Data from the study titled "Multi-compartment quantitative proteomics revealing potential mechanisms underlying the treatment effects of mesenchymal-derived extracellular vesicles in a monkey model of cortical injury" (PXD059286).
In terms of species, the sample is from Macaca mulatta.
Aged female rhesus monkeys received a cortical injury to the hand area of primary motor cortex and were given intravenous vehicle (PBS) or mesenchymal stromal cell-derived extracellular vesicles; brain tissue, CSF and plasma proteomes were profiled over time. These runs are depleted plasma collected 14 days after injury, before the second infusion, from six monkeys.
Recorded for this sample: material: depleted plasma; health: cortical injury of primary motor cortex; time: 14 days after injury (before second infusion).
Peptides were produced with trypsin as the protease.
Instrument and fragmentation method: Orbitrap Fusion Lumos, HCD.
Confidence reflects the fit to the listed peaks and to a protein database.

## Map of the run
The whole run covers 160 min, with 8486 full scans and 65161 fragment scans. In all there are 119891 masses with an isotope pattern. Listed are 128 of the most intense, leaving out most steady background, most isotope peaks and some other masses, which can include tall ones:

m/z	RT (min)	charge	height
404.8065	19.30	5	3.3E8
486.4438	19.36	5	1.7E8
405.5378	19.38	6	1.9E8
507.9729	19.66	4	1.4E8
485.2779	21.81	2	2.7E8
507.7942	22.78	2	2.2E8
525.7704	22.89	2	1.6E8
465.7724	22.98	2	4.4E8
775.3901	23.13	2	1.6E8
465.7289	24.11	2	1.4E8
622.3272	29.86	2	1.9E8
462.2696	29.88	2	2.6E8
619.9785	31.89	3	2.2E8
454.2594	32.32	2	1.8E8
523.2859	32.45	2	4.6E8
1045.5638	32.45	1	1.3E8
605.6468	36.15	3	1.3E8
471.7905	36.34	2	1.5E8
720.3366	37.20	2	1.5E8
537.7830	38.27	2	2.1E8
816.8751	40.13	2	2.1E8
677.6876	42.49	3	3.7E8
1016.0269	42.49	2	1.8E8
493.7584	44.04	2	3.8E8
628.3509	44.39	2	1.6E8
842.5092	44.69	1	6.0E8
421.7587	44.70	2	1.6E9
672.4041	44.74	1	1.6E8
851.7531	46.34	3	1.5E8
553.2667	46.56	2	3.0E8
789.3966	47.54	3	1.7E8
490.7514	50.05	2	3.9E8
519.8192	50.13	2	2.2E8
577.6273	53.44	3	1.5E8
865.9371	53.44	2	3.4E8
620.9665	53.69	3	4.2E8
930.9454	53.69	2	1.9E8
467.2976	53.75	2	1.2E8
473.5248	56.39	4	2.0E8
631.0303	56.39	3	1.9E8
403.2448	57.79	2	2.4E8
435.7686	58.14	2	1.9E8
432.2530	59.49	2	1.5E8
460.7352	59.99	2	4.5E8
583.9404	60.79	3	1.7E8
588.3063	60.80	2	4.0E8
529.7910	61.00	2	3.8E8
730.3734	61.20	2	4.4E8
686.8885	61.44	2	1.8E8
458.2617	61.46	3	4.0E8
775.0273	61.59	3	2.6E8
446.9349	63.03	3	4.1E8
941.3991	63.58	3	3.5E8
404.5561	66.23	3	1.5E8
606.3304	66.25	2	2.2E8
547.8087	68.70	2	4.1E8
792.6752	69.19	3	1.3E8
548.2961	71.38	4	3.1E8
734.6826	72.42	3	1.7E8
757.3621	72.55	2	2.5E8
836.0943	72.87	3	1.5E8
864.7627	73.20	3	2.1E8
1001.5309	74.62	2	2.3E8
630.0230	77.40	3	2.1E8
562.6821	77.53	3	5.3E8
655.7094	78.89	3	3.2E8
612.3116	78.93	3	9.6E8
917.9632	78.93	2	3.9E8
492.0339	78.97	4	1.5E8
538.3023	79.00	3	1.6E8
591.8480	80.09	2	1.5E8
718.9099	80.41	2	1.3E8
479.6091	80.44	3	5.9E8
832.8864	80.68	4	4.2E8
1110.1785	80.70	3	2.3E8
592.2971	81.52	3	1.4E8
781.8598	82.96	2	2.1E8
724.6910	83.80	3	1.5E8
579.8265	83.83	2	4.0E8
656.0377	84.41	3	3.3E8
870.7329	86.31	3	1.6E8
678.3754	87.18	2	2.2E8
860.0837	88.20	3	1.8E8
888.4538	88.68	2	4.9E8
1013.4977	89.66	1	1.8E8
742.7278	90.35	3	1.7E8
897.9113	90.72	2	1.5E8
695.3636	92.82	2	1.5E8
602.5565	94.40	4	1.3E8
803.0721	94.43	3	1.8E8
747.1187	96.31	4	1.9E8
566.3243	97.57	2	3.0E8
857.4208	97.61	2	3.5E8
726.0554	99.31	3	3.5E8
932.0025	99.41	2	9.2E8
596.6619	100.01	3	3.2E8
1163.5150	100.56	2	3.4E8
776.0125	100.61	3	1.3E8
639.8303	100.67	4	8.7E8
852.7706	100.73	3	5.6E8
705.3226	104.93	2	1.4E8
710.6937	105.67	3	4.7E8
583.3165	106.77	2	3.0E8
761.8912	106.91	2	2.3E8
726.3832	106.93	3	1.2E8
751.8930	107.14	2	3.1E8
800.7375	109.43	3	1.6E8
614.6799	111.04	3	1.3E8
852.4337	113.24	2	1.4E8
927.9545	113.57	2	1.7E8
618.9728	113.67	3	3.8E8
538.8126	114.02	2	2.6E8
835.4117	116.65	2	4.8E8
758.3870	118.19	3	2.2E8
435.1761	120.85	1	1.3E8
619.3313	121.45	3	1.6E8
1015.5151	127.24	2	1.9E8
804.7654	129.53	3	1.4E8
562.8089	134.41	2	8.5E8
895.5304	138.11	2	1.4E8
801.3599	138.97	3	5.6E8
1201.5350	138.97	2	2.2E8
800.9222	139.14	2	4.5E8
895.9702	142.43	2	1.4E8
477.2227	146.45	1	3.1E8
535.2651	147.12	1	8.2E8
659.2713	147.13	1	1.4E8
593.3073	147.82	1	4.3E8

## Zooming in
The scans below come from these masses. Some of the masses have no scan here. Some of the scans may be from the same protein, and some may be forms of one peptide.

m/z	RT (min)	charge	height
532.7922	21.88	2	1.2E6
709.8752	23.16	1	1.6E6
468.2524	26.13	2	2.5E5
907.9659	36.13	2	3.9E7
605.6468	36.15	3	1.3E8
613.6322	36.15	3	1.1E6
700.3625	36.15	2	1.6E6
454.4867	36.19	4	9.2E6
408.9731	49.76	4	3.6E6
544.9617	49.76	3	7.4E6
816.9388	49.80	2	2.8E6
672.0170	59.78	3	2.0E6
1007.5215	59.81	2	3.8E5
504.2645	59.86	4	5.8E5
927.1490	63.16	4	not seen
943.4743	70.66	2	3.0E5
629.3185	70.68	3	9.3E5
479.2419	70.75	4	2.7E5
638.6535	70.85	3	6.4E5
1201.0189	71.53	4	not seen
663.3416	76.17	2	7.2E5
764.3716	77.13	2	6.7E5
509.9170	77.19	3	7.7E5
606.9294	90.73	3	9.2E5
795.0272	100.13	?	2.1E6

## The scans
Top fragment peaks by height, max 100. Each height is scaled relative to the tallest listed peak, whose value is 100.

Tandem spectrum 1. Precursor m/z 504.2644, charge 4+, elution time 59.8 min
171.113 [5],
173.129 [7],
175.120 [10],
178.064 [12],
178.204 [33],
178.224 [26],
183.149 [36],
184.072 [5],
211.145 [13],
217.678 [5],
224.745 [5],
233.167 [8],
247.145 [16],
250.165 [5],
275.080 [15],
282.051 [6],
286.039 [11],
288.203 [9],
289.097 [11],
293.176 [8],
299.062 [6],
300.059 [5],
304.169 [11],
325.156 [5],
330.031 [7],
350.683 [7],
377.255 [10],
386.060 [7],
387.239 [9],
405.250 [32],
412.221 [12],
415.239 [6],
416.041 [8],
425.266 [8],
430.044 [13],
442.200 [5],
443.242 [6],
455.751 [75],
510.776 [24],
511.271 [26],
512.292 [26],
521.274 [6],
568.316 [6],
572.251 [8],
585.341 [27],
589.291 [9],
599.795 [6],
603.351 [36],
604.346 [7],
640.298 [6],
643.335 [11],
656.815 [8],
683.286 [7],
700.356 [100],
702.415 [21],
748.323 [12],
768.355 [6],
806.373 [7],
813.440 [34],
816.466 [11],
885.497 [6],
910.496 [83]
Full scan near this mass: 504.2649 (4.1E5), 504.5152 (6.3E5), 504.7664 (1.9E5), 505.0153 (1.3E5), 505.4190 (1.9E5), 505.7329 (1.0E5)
Top candidate: KIYPTVNC[Carbamidomethyl]QPLGMSHLR 0.99
Protein: a variant or close relative of Cystatin kininogen-type domain-containing protein (KNG1, G7MK69)
Peak labels:
m/z 171.113: internal LG
m/z 175.120: y1+
m/z 183.149: internal PL-CO
m/z 211.145: internal PL
m/z 275.080: internal NC[Carbamidomethyl]
m/z 288.203: y2+
m/z 289.097: internal C[Carbamidomethyl]Q
m/z 293.176: b5-H2O++
m/z 304.169: y8+++
m/z 350.683: y6++
m/z 377.255: a3+
m/z 387.239: b3-H2O+
m/z 405.250: b3+
m/z 412.221: internal PTVN
m/z 425.266: y3+
m/z 455.751: y8++
m/z 510.776: y9-H2O++
m/z 511.271: y9-NH3++
m/z 512.292: y4+
m/z 572.251: internal PTVNC[Carbamidomethyl]
m/z 585.341: b5-H2O+
m/z 599.795: y10++
m/z 603.351: b5+
m/z 643.335: y5+
m/z 656.815: y11++
m/z 700.356: y6+
m/z 702.415: b6+
m/z 813.440: y7+
m/z 816.466: b7+
m/z 910.496: y8+

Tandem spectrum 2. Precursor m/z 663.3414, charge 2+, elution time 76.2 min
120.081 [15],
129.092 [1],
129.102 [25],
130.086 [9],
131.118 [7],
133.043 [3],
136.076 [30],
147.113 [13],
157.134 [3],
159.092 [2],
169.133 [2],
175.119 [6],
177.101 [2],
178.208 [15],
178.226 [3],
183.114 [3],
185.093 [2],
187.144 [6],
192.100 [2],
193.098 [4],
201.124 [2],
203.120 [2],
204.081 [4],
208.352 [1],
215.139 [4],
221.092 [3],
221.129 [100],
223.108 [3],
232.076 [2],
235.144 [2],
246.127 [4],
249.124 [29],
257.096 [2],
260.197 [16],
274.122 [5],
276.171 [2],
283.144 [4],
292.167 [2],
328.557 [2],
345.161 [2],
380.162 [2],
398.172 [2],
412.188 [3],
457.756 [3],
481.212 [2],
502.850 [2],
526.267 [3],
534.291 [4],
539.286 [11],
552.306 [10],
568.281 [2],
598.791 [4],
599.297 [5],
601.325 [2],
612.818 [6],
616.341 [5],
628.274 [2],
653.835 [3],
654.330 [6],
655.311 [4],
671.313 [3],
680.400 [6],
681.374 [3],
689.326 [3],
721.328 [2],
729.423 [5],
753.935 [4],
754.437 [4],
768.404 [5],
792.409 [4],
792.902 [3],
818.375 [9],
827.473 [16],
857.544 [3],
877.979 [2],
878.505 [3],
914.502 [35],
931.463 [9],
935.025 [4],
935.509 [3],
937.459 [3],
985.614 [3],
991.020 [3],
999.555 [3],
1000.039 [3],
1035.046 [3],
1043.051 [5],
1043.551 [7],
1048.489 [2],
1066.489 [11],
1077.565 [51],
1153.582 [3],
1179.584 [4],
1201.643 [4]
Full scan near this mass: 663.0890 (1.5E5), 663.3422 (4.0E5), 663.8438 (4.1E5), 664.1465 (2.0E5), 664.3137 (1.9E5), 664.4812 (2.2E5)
Top candidate: TFYSFKYEIK 0.99
Protein: Cystatin kininogen-type domain-containing protein (KNG1, G7MK69)
Peak labels:
m/z 120.081: F immonium
m/z 129.102: y1-H2O+
m/z 130.086: y1-NH3+
m/z 136.076: Y immonium
m/z 147.113: y1+
m/z 221.129: a2+
m/z 249.124: b2+
m/z 260.197: y2+
m/z 276.171: internal FK
m/z 292.167: internal KY
m/z 380.162: internal FYS-H2O
m/z 398.172: internal FYS
m/z 412.188: b3+
m/z 457.756: y7++
m/z 481.212: b4-H2O+
m/z 526.267: internal YSFK
m/z 534.291: y4-H2O+
m/z 539.286: y8++
m/z 552.306: y4+
m/z 568.281: internal FKYE
m/z 612.818: y9++
m/z 628.274: b5-H2O+
m/z 654.330: parent-H2O++
m/z 680.400: y5+
m/z 827.473: y6+
m/z 914.502: y7+
m/z 937.459: b7+
m/z 1048.489: b8-H2O+
m/z 1066.489: b8+
m/z 1077.565: y8+
m/z 1179.584: b9+

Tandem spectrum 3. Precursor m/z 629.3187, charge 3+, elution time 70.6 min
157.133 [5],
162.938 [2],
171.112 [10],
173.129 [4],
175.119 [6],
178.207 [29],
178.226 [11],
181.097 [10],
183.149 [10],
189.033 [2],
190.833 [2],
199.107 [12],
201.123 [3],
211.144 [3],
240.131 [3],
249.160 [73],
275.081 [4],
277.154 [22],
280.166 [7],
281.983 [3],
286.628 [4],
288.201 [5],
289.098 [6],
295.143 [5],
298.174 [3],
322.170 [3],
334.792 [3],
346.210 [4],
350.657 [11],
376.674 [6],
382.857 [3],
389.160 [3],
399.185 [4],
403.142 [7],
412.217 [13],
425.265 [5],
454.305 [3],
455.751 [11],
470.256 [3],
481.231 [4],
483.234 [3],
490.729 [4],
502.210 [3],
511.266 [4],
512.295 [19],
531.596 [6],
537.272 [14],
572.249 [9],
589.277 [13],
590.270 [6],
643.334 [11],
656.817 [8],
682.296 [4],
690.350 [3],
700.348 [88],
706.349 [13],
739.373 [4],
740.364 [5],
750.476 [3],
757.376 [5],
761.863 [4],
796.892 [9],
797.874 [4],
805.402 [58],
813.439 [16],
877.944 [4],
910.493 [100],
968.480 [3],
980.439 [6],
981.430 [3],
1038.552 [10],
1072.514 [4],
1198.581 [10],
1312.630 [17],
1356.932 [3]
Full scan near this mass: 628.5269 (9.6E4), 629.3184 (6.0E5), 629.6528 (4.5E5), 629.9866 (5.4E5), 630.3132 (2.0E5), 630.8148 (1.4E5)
Against scan 1, this peptide measures about 128.09 Da lighter. The peaks in common include scan 1's y3+, y4+, y5+, y6+, y7+, y8+, y8++ and y11++. Moved by the same mass: scan 1's b3+ to 277.154 (b2+ here).
Top candidate: IYPTVNC[Carbamidomethyl]QPLGMSHLR 0.99
Protein: a variant or close relative of Cystatin kininogen-type domain-containing protein (KNG1, G7MK69)
Peak labels:
m/z 171.112: internal LG
m/z 173.129: internal TV-CO
m/z 175.119: y1+
m/z 181.097: internal PT-H2O
m/z 183.149: internal PL-CO
m/z 199.107: internal PT
m/z 201.123: internal TV
m/z 211.144: internal PL
m/z 249.160: a2+
m/z 275.081: internal NC[Carbamidomethyl]
m/z 277.154: b2+
m/z 280.166: internal PTV-H2O
m/z 288.201: y2+
m/z 289.098: internal C[Carbamidomethyl]Q
m/z 298.174: internal PTV
m/z 322.170: y5++
m/z 346.210: a3+
m/z 403.142: internal NC[Carbamidomethyl]Q
m/z 412.217: internal PTVN
m/z 425.265: y3+
m/z 455.751: y8++
m/z 502.210: internal VNC[Carbamidomethyl]Q
m/z 511.266: y9-NH3++
m/z 512.295: y4+
m/z 537.272: y14+++
m/z 572.249: internal PTVNC[Carbamidomethyl]
m/z 643.334: y5+
m/z 656.817: y11++
m/z 700.348: y6+
m/z 706.349: y12++
m/z 796.892: y14-NH3++
m/z 805.402: y14++
m/z 813.439: y7+
m/z 910.493: y8+
m/z 1038.552: y9+
m/z 1198.581: y10+
m/z 1312.630: y11+

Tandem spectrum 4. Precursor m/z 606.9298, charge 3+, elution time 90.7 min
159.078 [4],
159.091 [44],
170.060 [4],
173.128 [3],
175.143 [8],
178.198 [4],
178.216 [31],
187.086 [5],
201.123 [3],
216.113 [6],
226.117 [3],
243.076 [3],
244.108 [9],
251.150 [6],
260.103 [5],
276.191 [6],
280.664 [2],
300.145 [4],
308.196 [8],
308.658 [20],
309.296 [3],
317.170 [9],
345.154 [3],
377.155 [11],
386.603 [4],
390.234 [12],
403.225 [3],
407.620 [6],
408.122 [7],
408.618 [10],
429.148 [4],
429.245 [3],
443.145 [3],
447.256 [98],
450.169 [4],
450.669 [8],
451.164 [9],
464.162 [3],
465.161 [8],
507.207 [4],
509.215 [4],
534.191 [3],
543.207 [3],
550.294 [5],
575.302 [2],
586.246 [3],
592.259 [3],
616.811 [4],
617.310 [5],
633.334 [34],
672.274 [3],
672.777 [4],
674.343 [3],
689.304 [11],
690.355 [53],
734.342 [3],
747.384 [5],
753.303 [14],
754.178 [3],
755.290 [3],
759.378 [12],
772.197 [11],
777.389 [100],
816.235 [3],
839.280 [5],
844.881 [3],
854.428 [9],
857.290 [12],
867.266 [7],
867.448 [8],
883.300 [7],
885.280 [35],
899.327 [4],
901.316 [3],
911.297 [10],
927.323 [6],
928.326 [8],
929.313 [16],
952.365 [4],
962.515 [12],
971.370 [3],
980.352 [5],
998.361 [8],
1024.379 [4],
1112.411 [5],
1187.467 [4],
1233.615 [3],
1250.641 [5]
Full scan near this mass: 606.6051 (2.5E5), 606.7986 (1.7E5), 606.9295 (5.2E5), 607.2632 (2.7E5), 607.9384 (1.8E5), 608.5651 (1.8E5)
Top candidate: unknown

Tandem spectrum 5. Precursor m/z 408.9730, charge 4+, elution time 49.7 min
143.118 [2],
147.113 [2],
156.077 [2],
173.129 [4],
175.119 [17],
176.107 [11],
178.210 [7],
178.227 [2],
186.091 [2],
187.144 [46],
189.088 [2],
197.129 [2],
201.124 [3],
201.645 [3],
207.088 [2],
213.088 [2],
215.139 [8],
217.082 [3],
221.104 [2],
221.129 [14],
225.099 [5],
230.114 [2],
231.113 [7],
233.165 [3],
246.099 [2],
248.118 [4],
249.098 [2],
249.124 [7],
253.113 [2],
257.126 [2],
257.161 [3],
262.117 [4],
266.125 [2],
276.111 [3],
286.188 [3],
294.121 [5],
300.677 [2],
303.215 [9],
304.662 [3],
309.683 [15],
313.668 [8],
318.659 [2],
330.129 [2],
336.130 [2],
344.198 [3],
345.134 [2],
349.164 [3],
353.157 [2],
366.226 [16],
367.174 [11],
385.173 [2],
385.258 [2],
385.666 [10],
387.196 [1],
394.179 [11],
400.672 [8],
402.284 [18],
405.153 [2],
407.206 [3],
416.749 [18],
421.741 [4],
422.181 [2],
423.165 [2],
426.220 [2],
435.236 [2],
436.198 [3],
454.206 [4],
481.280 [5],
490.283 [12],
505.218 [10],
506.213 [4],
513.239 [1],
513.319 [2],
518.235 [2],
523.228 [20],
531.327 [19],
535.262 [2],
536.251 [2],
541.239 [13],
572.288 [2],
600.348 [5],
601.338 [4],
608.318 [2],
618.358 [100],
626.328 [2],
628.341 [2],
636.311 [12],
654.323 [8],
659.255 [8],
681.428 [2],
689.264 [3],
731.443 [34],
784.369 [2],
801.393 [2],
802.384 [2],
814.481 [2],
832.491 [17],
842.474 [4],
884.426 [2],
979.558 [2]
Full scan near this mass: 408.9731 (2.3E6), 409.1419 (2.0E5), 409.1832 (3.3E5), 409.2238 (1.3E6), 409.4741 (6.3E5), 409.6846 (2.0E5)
Top candidate: TQHSSLFTLSEVKR 0.99
Protein: Cystatin kininogen-type domain-containing protein (KNG1, G7MK69)
Peak labels:
m/z 173.129: internal SL-CO
m/z 175.119: y1+
m/z 187.144: internal TL-CO
m/z 189.088: internal SE-CO
m/z 197.129: internal TL-H2O
m/z 201.124: internal SL
m/z 201.645: y3++
m/z 207.088: internal HS-H2O
m/z 213.088: b2-NH3+
m/z 215.139: internal TL
m/z 217.082: internal SE
m/z 221.129: internal FT-CO
m/z 225.099: internal HS
m/z 230.114: b2+
m/z 231.113: internal FT-H2O
m/z 249.124: internal FT
m/z 257.161: y4-H2O++
m/z 262.117: b5-H2O++
m/z 266.125: internal QH
m/z 286.188: y2-NH3+
m/z 300.677: y5-H2O++
m/z 303.215: y2+
m/z 309.683: y5++
m/z 318.659: b6-H2O++
m/z 349.164: b3-H2O+
m/z 353.157: internal QHS
m/z 366.226: y6++
m/z 367.174: b3+
m/z 385.258: y3-NH3+
m/z 402.284: y3+
m/z 416.749: y7++
m/z 436.198: b4-H2O+
m/z 454.206: b4+
m/z 481.280: y8-H2O++
m/z 490.283: y8++
m/z 513.239: a5+
m/z 513.319: y4-H2O+
m/z 523.228: b5-H2O+
m/z 531.327: y4+
m/z 541.239: b5+
m/z 600.348: y5-H2O+
m/z 601.338: y5-NH3+
m/z 618.358: y5+
m/z 626.328: a6+
m/z 636.311: b6-H2O+
m/z 654.323: b6+
m/z 731.443: y6+
m/z 784.369: b7-NH3+
m/z 801.393: b7+
m/z 814.481: y7-H2O+
m/z 832.491: y7+
m/z 884.426: b8-H2O+
m/z 979.558: y8+

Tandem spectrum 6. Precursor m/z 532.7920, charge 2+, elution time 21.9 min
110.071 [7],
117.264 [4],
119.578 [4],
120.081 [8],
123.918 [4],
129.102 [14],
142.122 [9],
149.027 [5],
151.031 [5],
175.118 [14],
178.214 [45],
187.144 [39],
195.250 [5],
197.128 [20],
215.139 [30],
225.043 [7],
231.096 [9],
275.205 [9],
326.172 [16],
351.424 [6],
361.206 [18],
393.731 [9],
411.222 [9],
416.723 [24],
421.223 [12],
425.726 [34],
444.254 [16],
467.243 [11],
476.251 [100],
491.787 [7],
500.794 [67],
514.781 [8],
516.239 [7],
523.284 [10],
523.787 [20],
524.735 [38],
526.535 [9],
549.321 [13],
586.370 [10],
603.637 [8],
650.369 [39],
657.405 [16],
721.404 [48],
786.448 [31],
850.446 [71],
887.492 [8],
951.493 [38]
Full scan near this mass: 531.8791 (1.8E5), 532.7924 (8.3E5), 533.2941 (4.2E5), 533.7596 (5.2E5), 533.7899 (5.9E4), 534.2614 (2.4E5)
Top candidate: ITEATKM[Oxidation]VR 0.99
Protein: Cystatin kininogen-type domain-containing protein (KNG1, G7MK69)
Peak labels:
m/z 175.118: y1+
m/z 187.144: a2+
m/z 197.128: b2-H2O+
m/z 215.139: b2+
m/z 231.096: internal TE
m/z 326.172: b3-H2O+
m/z 361.206: y6++
m/z 393.731: y7-CH4SO++
m/z 416.723: y7-H2O++
m/z 421.223: y3+
m/z 425.726: y7++
m/z 444.254: y8-CH4SO++
m/z 467.243: y8-H2O++
m/z 476.251: y8++
m/z 500.794: parent-CH4SO++
m/z 523.787: parent-H2O++
m/z 549.321: y4+
m/z 586.370: y5-CH4SO+
m/z 650.369: y5+
m/z 657.405: y6-CH4SO+
m/z 721.404: y6+
m/z 786.448: y7-CH4SO+
m/z 850.446: y7+
m/z 887.492: y8-CH4SO+
m/z 951.493: y8+

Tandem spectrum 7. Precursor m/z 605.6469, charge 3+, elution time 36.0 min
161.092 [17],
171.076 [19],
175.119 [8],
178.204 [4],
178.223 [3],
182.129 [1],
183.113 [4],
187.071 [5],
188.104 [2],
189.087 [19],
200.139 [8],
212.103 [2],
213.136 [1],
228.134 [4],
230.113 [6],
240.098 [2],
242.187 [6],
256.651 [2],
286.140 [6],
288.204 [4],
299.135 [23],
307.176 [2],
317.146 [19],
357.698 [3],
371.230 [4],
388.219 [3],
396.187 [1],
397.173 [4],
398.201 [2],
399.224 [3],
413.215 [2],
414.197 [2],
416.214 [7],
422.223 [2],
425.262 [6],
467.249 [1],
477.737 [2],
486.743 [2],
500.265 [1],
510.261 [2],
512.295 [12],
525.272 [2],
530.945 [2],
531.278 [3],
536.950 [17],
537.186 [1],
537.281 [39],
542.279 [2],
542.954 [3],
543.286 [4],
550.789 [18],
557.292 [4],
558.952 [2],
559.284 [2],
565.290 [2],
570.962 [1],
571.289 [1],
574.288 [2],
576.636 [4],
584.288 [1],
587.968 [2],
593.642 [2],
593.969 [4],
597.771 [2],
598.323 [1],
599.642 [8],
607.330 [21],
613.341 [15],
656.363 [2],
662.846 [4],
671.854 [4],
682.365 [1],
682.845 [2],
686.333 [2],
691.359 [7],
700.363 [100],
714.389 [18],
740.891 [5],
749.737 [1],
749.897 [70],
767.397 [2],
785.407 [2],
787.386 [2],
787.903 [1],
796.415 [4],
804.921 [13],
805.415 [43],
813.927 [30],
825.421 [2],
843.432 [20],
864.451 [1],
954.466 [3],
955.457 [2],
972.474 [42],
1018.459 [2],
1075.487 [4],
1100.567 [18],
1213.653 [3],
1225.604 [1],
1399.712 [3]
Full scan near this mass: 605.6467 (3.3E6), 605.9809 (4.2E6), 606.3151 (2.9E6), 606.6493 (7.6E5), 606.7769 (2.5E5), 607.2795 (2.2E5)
Top candidate: STQVGEIKEETTSHLR 0.99
Protein: a variant or close relative of Cystatin kininogen-type domain-containing protein (KNG1, G7MK69)
Peak labels:
m/z 161.092: a2+
m/z 171.076: b2-H2O+
m/z 175.119: y1+
m/z 187.071: internal GE
m/z 189.087: b2+
m/z 200.139: internal QV-CO
m/z 212.103: internal TQ-H2O
m/z 213.136: y3++
m/z 228.134: internal QV
m/z 230.113: internal TQ
m/z 242.187: internal IK
m/z 256.651: y4++
m/z 286.140: internal VGE
m/z 288.204: y2+
m/z 299.135: b3-H2O+
m/z 307.176: y5++
m/z 317.146: b3+
m/z 357.698: y6++
m/z 371.230: internal EIK
m/z 388.219: a4+
m/z 398.201: b4-H2O+
m/z 399.224: internal VGEI
m/z 413.215: y7-H2O++
m/z 414.197: internal QVGE
m/z 416.214: b4+
m/z 422.223: y7++
m/z 425.262: y3+
m/z 477.737: y8-H2O++
m/z 486.743: y8++
m/z 500.265: y13+++
m/z 512.295: y4+
m/z 542.954: y14+++
m/z 543.286: y14+++ M+1
m/z 550.789: y9++
m/z 576.636: y15+++
m/z 598.323: y10-H2O++
m/z 599.642: parent-H2O+++
m/z 607.330: y10++
m/z 613.341: y5+
m/z 662.846: y11-H2O++
m/z 671.854: y11++
m/z 691.359: y12-H2O++
m/z 700.363: y12++
m/z 714.389: y6+
m/z 740.891: y13-H2O++
m/z 749.897: y13++
m/z 804.921: y14-H2O++
m/z 805.415: y14-NH3++
m/z 813.927: y14++
m/z 825.421: y7-H2O+
m/z 843.432: y7+
m/z 864.451: y15++
m/z 954.466: y8-H2O+
m/z 972.474: y8+
m/z 1100.567: y9+
m/z 1213.653: y10+
m/z 1399.712: y12+

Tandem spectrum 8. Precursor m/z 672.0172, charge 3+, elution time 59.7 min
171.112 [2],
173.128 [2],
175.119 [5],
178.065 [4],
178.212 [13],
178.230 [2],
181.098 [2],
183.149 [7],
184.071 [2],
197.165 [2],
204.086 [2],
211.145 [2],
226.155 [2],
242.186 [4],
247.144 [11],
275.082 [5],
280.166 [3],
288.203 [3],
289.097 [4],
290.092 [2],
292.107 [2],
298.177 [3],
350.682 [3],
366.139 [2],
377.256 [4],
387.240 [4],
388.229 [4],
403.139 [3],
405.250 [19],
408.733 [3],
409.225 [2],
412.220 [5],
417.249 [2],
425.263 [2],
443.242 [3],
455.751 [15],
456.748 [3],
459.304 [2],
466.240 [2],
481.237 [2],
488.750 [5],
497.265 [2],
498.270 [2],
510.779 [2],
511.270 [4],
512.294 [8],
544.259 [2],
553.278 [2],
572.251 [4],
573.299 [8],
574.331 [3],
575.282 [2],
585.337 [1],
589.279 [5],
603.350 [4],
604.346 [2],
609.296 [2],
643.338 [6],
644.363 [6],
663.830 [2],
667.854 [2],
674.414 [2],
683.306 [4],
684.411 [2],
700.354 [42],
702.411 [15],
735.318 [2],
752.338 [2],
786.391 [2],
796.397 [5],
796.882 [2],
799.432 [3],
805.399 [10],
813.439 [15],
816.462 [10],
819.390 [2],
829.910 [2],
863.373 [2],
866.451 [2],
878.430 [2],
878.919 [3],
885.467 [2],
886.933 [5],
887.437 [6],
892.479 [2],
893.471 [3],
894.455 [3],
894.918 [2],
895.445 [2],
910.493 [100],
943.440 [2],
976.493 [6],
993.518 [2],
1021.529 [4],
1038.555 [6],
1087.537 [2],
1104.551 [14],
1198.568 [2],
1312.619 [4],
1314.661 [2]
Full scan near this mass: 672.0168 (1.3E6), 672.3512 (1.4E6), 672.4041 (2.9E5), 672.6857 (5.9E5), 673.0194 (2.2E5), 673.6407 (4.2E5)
The same neutral mass as scan 1, at another charge and at about the same time. The peaks in common include that scan's y3+, y4+, y5+, y6+, y6++, y7+, y8+ and y8++.
Top candidate: KIYPTVNC[Carbamidomethyl]QPLGMSHLR 0.99
Protein: a variant or close relative of Cystatin kininogen-type domain-containing protein (KNG1, G7MK69)
Peak labels:
m/z 171.112: internal LG
m/z 175.119: y1+
m/z 183.149: internal PL-CO
m/z 211.145: internal PL
m/z 242.186: b2+
m/z 275.082: internal NC[Carbamidomethyl]
m/z 280.166: internal PTV-H2O
m/z 288.203: y2+
m/z 289.097: internal C[Carbamidomethyl]Q
m/z 298.177: internal PTV
m/z 350.682: y6++
m/z 377.256: a3+
m/z 387.240: b3-H2O+
m/z 403.139: internal NC[Carbamidomethyl]Q
m/z 405.250: b3+
m/z 408.733: b7++
m/z 412.220: internal PTVN
m/z 425.263: y3+
m/z 455.751: y8++
m/z 488.750: b8++
m/z 510.779: y9-H2O++
m/z 511.270: y9-NH3++
m/z 512.294: y4+
m/z 572.251: internal PTVNC[Carbamidomethyl]
m/z 585.337: b5-H2O+
m/z 603.350: b5+
m/z 643.338: y5+
m/z 684.411: b6-H2O+
m/z 700.354: y6+
m/z 786.391: b14-H2O++
m/z 796.397: y14-H2O++
m/z 796.882: y14-NH3++
m/z 799.432: b7-NH3+
m/z 805.399: y14++
m/z 813.439: y7+
m/z 816.462: b7+
m/z 886.933: y15++
m/z 887.437: y15++ M+1
m/z 892.479: y8-H2O+
m/z 893.471: y8-NH3+
m/z 910.493: y8+
m/z 976.493: b8+
m/z 1021.529: y9-NH3+
m/z 1038.555: y9+
m/z 1104.551: b9+
m/z 1312.619: y11+

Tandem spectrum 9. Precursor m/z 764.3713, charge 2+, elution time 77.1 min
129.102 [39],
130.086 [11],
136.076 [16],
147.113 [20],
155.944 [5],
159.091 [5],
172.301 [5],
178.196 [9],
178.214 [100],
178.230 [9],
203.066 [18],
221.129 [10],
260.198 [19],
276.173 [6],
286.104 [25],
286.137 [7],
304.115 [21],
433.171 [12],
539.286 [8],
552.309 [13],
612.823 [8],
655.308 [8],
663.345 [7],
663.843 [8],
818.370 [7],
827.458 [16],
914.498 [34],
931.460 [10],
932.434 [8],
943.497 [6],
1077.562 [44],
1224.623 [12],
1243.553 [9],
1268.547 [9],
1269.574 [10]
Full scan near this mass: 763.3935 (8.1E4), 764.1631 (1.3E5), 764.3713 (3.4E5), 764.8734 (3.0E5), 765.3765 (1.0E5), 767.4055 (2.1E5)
Against scan 2, this peptide measures about 202.06 Da heavier. The peaks in common include that scan's y1+, y2+, y4+, y6+, y7+, y8+, y8++ and y9++. Moved by the same mass: scan 2's b8+ to 1268.547 (b10+ here).
Top candidate: SDTFYSFKYEIK 0.99
Protein: Cystatin kininogen-type domain-containing protein (KNG1, G7MK69)
Peak labels:
m/z 129.102: y1-H2O+
m/z 130.086: y1-NH3+
m/z 136.076: Y immonium
m/z 147.113: y1+
m/z 203.066: b2+
m/z 260.198: y2+
m/z 276.173: internal FK
m/z 286.104: b3-H2O+
m/z 304.115: b3+
m/z 433.171: b4-H2O+
m/z 539.286: y8++
m/z 552.309: y4+
m/z 612.823: y9++
m/z 663.345: y10++
m/z 663.843: y10++ M+1
m/z 827.458: y6+
m/z 914.498: y7+
m/z 1077.562: y8+
m/z 1224.623: y9+
m/z 1268.547: b10+

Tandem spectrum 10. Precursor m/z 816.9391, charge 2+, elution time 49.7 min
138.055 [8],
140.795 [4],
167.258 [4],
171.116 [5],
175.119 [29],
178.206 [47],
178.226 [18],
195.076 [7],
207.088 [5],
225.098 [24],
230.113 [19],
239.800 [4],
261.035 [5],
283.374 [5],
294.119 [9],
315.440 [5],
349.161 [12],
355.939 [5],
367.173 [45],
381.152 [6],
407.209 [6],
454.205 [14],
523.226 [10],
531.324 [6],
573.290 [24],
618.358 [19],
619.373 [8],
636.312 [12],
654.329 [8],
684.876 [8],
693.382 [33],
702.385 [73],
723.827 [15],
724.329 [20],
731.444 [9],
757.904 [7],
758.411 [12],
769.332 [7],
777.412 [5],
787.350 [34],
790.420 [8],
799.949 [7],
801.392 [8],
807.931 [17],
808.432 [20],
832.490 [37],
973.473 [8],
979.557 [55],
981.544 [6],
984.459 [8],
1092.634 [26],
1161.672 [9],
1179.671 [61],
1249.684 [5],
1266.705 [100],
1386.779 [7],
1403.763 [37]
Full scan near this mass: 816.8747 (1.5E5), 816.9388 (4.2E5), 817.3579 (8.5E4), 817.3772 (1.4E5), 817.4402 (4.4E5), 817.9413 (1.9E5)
The same neutral mass as scan 5, in a different charge state and at about the same time. Shared peaks include scan 5's b6+, b7+, y1+, y4+, y5+, y6+, y7+ and y8+.
Top candidate: TQHSSLFTLSEVKR 0.99
Protein: Cystatin kininogen-type domain-containing protein (KNG1, G7MK69)
Peak labels:
m/z 175.119: y1+
m/z 207.088: internal HS-H2O
m/z 225.098: internal HS
m/z 230.113: b2+
m/z 349.161: b3-H2O+
m/z 367.173: b3+
m/z 454.205: b4+
m/z 523.226: b5-H2O+
m/z 531.324: y4+
m/z 618.358: y5+
m/z 636.312: b6-H2O+
m/z 654.329: b6+
m/z 693.382: y12-H2O++
m/z 702.385: y12++
m/z 731.444: y6+
m/z 757.904: y13-NH3++
m/z 758.411: y13-NH3++ M+1
m/z 801.392: b7+
m/z 807.931: parent-H2O++
m/z 808.432: parent-NH3++
m/z 832.490: y7+
m/z 979.557: y8+
m/z 1092.634: y9+
m/z 1161.672: y10-H2O+
m/z 1179.671: y10+
m/z 1249.684: y11-NH3+
m/z 1266.705: y11+
m/z 1403.763: y12+

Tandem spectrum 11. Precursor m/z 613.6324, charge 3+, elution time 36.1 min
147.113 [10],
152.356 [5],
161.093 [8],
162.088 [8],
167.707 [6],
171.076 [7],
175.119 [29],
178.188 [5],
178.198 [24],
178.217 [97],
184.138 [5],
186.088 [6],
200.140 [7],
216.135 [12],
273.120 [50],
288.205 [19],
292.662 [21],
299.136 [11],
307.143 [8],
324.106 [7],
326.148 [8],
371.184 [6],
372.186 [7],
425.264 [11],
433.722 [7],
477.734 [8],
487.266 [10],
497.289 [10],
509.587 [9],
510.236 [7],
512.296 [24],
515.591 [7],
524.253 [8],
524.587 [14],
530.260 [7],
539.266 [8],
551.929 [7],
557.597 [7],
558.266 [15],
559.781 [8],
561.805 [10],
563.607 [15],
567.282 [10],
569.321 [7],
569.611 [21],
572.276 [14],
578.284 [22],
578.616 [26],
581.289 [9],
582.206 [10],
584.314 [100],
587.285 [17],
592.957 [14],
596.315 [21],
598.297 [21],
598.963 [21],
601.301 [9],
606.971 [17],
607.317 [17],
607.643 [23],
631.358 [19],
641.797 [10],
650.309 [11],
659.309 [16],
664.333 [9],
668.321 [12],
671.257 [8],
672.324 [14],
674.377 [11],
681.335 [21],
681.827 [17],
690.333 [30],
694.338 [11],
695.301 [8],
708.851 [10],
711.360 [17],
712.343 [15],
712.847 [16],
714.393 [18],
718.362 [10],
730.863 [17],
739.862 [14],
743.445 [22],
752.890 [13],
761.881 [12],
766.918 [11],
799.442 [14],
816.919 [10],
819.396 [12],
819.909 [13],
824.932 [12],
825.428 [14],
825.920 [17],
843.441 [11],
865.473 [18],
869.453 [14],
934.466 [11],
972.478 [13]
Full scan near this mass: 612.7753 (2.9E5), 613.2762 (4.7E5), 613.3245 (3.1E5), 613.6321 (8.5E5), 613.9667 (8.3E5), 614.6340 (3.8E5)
Top candidate: STQVGEIKEETTSHLR with an aluminium ion in place of three protons (+23.958 Da); the site is not settled 0.40; other 0.60
Protein: a variant or close relative of Cystatin kininogen-type domain-containing protein (KNG1, G7MK69), if the peptide is right
Peak labels:
m/z 161.093: a2+
m/z 171.076: b2-H2O+
m/z 175.119: y1+
m/z 288.205: y2+
m/z 299.136: b3-H2O+
m/z 425.264: y3+
m/z 512.296: y4+
m/z 596.315: y5-NH3+
m/z 712.343: y12++
m/z 712.847: y12++ M+1
m/z 714.393: y6+
m/z 761.881: y13++
m/z 825.428: y7-H2O+
m/z 825.920: y14++

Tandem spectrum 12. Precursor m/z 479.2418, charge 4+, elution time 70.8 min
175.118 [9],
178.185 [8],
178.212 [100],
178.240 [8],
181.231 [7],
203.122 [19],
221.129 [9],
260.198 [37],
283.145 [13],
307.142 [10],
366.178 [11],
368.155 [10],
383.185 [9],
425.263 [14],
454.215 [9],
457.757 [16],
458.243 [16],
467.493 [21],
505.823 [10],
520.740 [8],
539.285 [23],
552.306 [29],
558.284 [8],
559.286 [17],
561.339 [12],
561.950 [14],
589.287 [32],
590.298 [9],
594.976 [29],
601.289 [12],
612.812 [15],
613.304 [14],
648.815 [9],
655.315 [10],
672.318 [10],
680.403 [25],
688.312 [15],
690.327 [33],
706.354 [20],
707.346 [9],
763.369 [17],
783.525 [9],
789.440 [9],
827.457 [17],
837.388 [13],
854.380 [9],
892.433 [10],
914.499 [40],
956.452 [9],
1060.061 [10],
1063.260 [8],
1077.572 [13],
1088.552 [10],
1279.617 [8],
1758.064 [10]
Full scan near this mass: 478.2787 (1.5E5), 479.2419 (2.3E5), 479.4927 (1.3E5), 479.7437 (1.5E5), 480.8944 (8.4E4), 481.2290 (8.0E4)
Compared with scan 9, the neutral mass is about 386.21 Da heavier. Recurring here: scan 9's y2+, y4+, y6+, y7+, y8+, y8++ and y9++. Shifted by that mass: scan 9's b2+ to 589.287 (b5+ here), b3+ to 690.327 (b6+ here).
Top candidate: MVRSDTFYSFKYEIK 0.99
Protein: Cystatin kininogen-type domain-containing protein (KNG1, G7MK69)
Peak labels:
m/z 203.122: a2+
m/z 260.198: y2+
m/z 457.757: y7++
m/z 539.285: y8++
m/z 552.306: y4+
m/z 561.950: y13+++
m/z 589.287: b5+
m/z 594.976: y14+++
m/z 612.812: y9++
m/z 672.318: b6-H2O+
m/z 680.403: y5+
m/z 690.327: b6+
m/z 763.369: b12++
m/z 827.457: y6+
m/z 837.388: b7+
m/z 914.499: y7+
m/z 1077.572: y8+

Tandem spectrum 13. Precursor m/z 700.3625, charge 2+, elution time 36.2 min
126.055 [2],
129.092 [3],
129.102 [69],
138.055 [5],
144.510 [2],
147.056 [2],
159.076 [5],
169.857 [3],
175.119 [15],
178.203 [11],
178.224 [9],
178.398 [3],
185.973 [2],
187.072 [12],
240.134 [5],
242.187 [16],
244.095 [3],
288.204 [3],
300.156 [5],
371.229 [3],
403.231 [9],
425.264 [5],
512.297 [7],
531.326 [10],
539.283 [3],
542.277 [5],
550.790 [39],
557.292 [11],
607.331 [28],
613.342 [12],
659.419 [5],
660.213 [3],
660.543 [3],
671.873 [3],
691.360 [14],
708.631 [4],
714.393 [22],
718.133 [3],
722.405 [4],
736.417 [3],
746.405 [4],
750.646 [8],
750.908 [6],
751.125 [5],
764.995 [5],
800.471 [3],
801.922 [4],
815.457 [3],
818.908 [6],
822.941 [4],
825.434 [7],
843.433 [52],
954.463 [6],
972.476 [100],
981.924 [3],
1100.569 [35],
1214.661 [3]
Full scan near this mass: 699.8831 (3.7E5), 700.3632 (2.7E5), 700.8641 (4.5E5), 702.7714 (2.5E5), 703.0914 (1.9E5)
Compared with scan 7, this peptide measures about 415.21 Da lighter. The two peak together, so the shorter may have broken off the longer in the ion source. Recurring here: that scan's y4+, y5+, y6+, y7+, y8+, y9+, y9++ and y10++.
Top candidate: GEIKEETTSHLR 0.99
Protein: a variant or close relative of Cystatin kininogen-type domain-containing protein (KNG1, G7MK69)
Peak labels:
m/z 159.076: a2+
m/z 175.119: y1+
m/z 187.072: b2+
m/z 242.187: internal IK
m/z 288.204: y2+
m/z 300.156: b3+
m/z 371.229: internal EIK
m/z 425.264: y3+
m/z 512.297: y4+
m/z 539.283: b5-H2O+
m/z 542.277: y9-NH3++
m/z 550.790: y9++
m/z 557.292: b5+
m/z 607.331: y10++
m/z 613.342: y5+
m/z 691.360: parent-H2O++
m/z 714.393: y6+
m/z 843.433: y7+
m/z 954.463: y8-H2O+
m/z 972.476: y8+
m/z 1100.569: y9+

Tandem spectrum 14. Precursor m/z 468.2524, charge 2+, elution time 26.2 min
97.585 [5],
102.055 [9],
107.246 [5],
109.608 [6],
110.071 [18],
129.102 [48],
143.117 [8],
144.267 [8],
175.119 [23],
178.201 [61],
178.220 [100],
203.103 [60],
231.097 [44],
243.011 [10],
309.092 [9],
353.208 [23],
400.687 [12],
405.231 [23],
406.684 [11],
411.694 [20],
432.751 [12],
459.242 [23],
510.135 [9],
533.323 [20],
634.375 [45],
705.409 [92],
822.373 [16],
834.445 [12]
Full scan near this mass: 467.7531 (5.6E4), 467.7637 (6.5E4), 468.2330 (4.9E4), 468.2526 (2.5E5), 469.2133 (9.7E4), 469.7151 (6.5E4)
Top candidate: TEATKMVR 0.99
Protein: Cystatin kininogen-type domain-containing protein (KNG1, G7MK69)
Peak labels:
m/z 102.055: E immonium
m/z 175.119: y1+
m/z 203.103: a2+
m/z 231.097: b2+
m/z 353.208: y6++
m/z 405.231: y3+
m/z 459.242: parent-H2O++
m/z 533.323: y4+
m/z 634.375: y5+
m/z 705.409: y6+
m/z 834.445: y7+

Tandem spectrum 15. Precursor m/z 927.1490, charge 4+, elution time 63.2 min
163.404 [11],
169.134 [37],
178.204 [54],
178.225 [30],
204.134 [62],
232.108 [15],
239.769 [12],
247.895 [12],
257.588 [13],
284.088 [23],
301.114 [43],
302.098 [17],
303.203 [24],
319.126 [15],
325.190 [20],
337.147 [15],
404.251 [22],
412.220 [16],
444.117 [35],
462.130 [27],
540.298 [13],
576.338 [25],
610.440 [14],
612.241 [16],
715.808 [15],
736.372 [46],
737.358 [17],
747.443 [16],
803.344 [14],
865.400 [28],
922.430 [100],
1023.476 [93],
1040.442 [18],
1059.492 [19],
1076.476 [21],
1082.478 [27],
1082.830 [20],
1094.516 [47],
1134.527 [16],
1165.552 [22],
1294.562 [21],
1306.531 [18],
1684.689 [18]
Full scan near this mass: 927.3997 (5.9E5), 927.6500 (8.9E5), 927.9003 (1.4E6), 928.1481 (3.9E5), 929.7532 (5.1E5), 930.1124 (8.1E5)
Top candidate: EGDC[Carbamidomethyl]PVQSGKTWQDC[Carbamidomethyl]DYKDAAEAATGEC[Carbamidomethyl]TATVGK 0.90
Protein: Cystatin kininogen-type domain-containing protein (KNG1, G7MK69)
Peak labels:
m/z 204.134: y2+
m/z 284.088: b3-H2O+
m/z 302.098: b3+
m/z 303.203: y3+
m/z 325.190: internal PVQ
m/z 404.251: y4+
m/z 412.220: internal PVQS
m/z 444.117: b4-H2O+
m/z 462.130: b4+
m/z 576.338: y6+
m/z 736.372: y7+
m/z 922.430: y9+
m/z 1023.476: y10+
m/z 1040.442: b10-H2O+
m/z 1094.516: y11+
m/z 1165.552: y12+
m/z 1306.531: b23++

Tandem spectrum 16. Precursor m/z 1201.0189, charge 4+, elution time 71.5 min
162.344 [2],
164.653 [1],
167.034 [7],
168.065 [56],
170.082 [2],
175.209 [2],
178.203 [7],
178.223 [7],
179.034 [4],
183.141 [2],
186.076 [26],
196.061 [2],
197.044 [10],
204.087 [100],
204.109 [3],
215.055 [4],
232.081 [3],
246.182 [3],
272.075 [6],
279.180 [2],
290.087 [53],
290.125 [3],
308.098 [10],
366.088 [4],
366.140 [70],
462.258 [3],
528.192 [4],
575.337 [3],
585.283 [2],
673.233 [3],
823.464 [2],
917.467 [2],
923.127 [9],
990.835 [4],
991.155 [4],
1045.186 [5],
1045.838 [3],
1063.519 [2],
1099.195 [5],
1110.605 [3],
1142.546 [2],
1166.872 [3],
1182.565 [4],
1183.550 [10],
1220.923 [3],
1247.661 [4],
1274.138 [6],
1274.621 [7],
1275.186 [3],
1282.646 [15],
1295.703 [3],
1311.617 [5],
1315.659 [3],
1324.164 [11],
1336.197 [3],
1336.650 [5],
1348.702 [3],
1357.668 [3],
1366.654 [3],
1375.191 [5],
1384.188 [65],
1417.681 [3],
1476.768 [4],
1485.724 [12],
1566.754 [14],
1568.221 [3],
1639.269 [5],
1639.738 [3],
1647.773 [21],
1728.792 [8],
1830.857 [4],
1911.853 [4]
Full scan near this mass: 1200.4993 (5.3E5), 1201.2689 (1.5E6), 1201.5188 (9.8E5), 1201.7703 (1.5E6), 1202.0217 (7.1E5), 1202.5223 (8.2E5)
Top candidate: HGVQYFNN[Glycan:HexNAc4Hex5NeuGc2]KTQHSSLFTLSEVK 0.90
Protein: Cystatin kininogen-type domain-containing protein (KNG1, G7MK69)
Peak labels:
m/z 168.065: ox HexNAc-2H2O
m/z 186.076: ox HexNAc-H2O
m/z 204.087: ox HexNAc
m/z 246.182: y2+
m/z 290.087: ox NeuGc-H2O
m/z 308.098: ox NeuGc
m/z 366.140: ox HexHexNAc
m/z 462.258: y4+
m/z 528.192: ox Hex2HexNAc
m/z 575.337: y5+
m/z 585.283: b5+
m/z 823.464: y7+
m/z 923.127: Y1+++
m/z 990.835: Y2+++
m/z 1063.519: y18-NH3++
m/z 1110.605: y10+
m/z 1247.661: y11+
m/z 1282.646: Y0++
m/z 1384.188: Y1++
m/z 1476.768: y13+
m/z 1485.724: Y2++
m/z 1566.754: Y3++
m/z 1647.773: Y4++
m/z 1728.792: Y5++

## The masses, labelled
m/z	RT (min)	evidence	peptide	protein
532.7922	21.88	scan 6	ITEATKM[Oxidation]VR	KNG1
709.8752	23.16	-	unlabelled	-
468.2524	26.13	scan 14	TEATKMVR	KNG1
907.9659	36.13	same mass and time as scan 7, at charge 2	STQVGEIKEETTSHLR	a variant or close relative of KNG1
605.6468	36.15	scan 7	STQVGEIKEETTSHLR	a variant or close relative of KNG1
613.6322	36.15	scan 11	STQVGEIKEETTSHLR and an aluminium ion in place of three protons (+23.958 Da), position not fixed by the fragments (only a guess)	a variant or close relative of KNG1, if the peptide is right
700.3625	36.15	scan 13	GEIKEETTSHLR	a variant or close relative of KNG1
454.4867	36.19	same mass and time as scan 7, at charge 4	STQVGEIKEETTSHLR	a variant or close relative of KNG1
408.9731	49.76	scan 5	TQHSSLFTLSEVKR	KNG1
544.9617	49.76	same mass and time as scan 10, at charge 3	TQHSSLFTLSEVKR	KNG1
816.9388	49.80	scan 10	TQHSSLFTLSEVKR	KNG1
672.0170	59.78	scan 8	KIYPTVNC[Carbamidomethyl]QPLGMSHLR	a variant or close relative of KNG1
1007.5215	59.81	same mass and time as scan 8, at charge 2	KIYPTVNC[Carbamidomethyl]QPLGMSHLR	a variant or close relative of KNG1
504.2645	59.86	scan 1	KIYPTVNC[Carbamidomethyl]QPLGMSHLR	a variant or close relative of KNG1
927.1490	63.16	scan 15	EGDC[Carbamidomethyl]PVQSGKTWQDC[Carbamidomethyl]DYKDAAEAATGEC[Carbamidomethyl]TATVGK	KNG1
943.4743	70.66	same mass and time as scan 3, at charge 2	IYPTVNC[Carbamidomethyl]QPLGMSHLR	a variant or close relative of KNG1
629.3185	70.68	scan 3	IYPTVNC[Carbamidomethyl]QPLGMSHLR	a variant or close relative of KNG1
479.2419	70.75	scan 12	MVRSDTFYSFKYEIK	KNG1
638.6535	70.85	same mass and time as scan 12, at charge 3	MVRSDTFYSFKYEIK	KNG1
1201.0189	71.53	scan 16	HGVQYFNN[Glycan:HexNAc4Hex5NeuGc2]KTQHSSLFTLSEVK	KNG1
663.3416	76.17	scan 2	TFYSFKYEIK	KNG1
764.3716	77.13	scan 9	SDTFYSFKYEIK	KNG1
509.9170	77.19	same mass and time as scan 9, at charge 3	SDTFYSFKYEIK	KNG1
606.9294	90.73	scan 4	unlabelled	-
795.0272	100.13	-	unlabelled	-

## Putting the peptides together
- Scans 1, 2, 3, 5, 6, 7, 8, 9, 10, 12, 13, 14, 15 and 16: 12 peptides of Cystatin kininogen-type domain-containing protein (KNG1, G7MK69) or of its close relatives. Scan 11 may belong here too.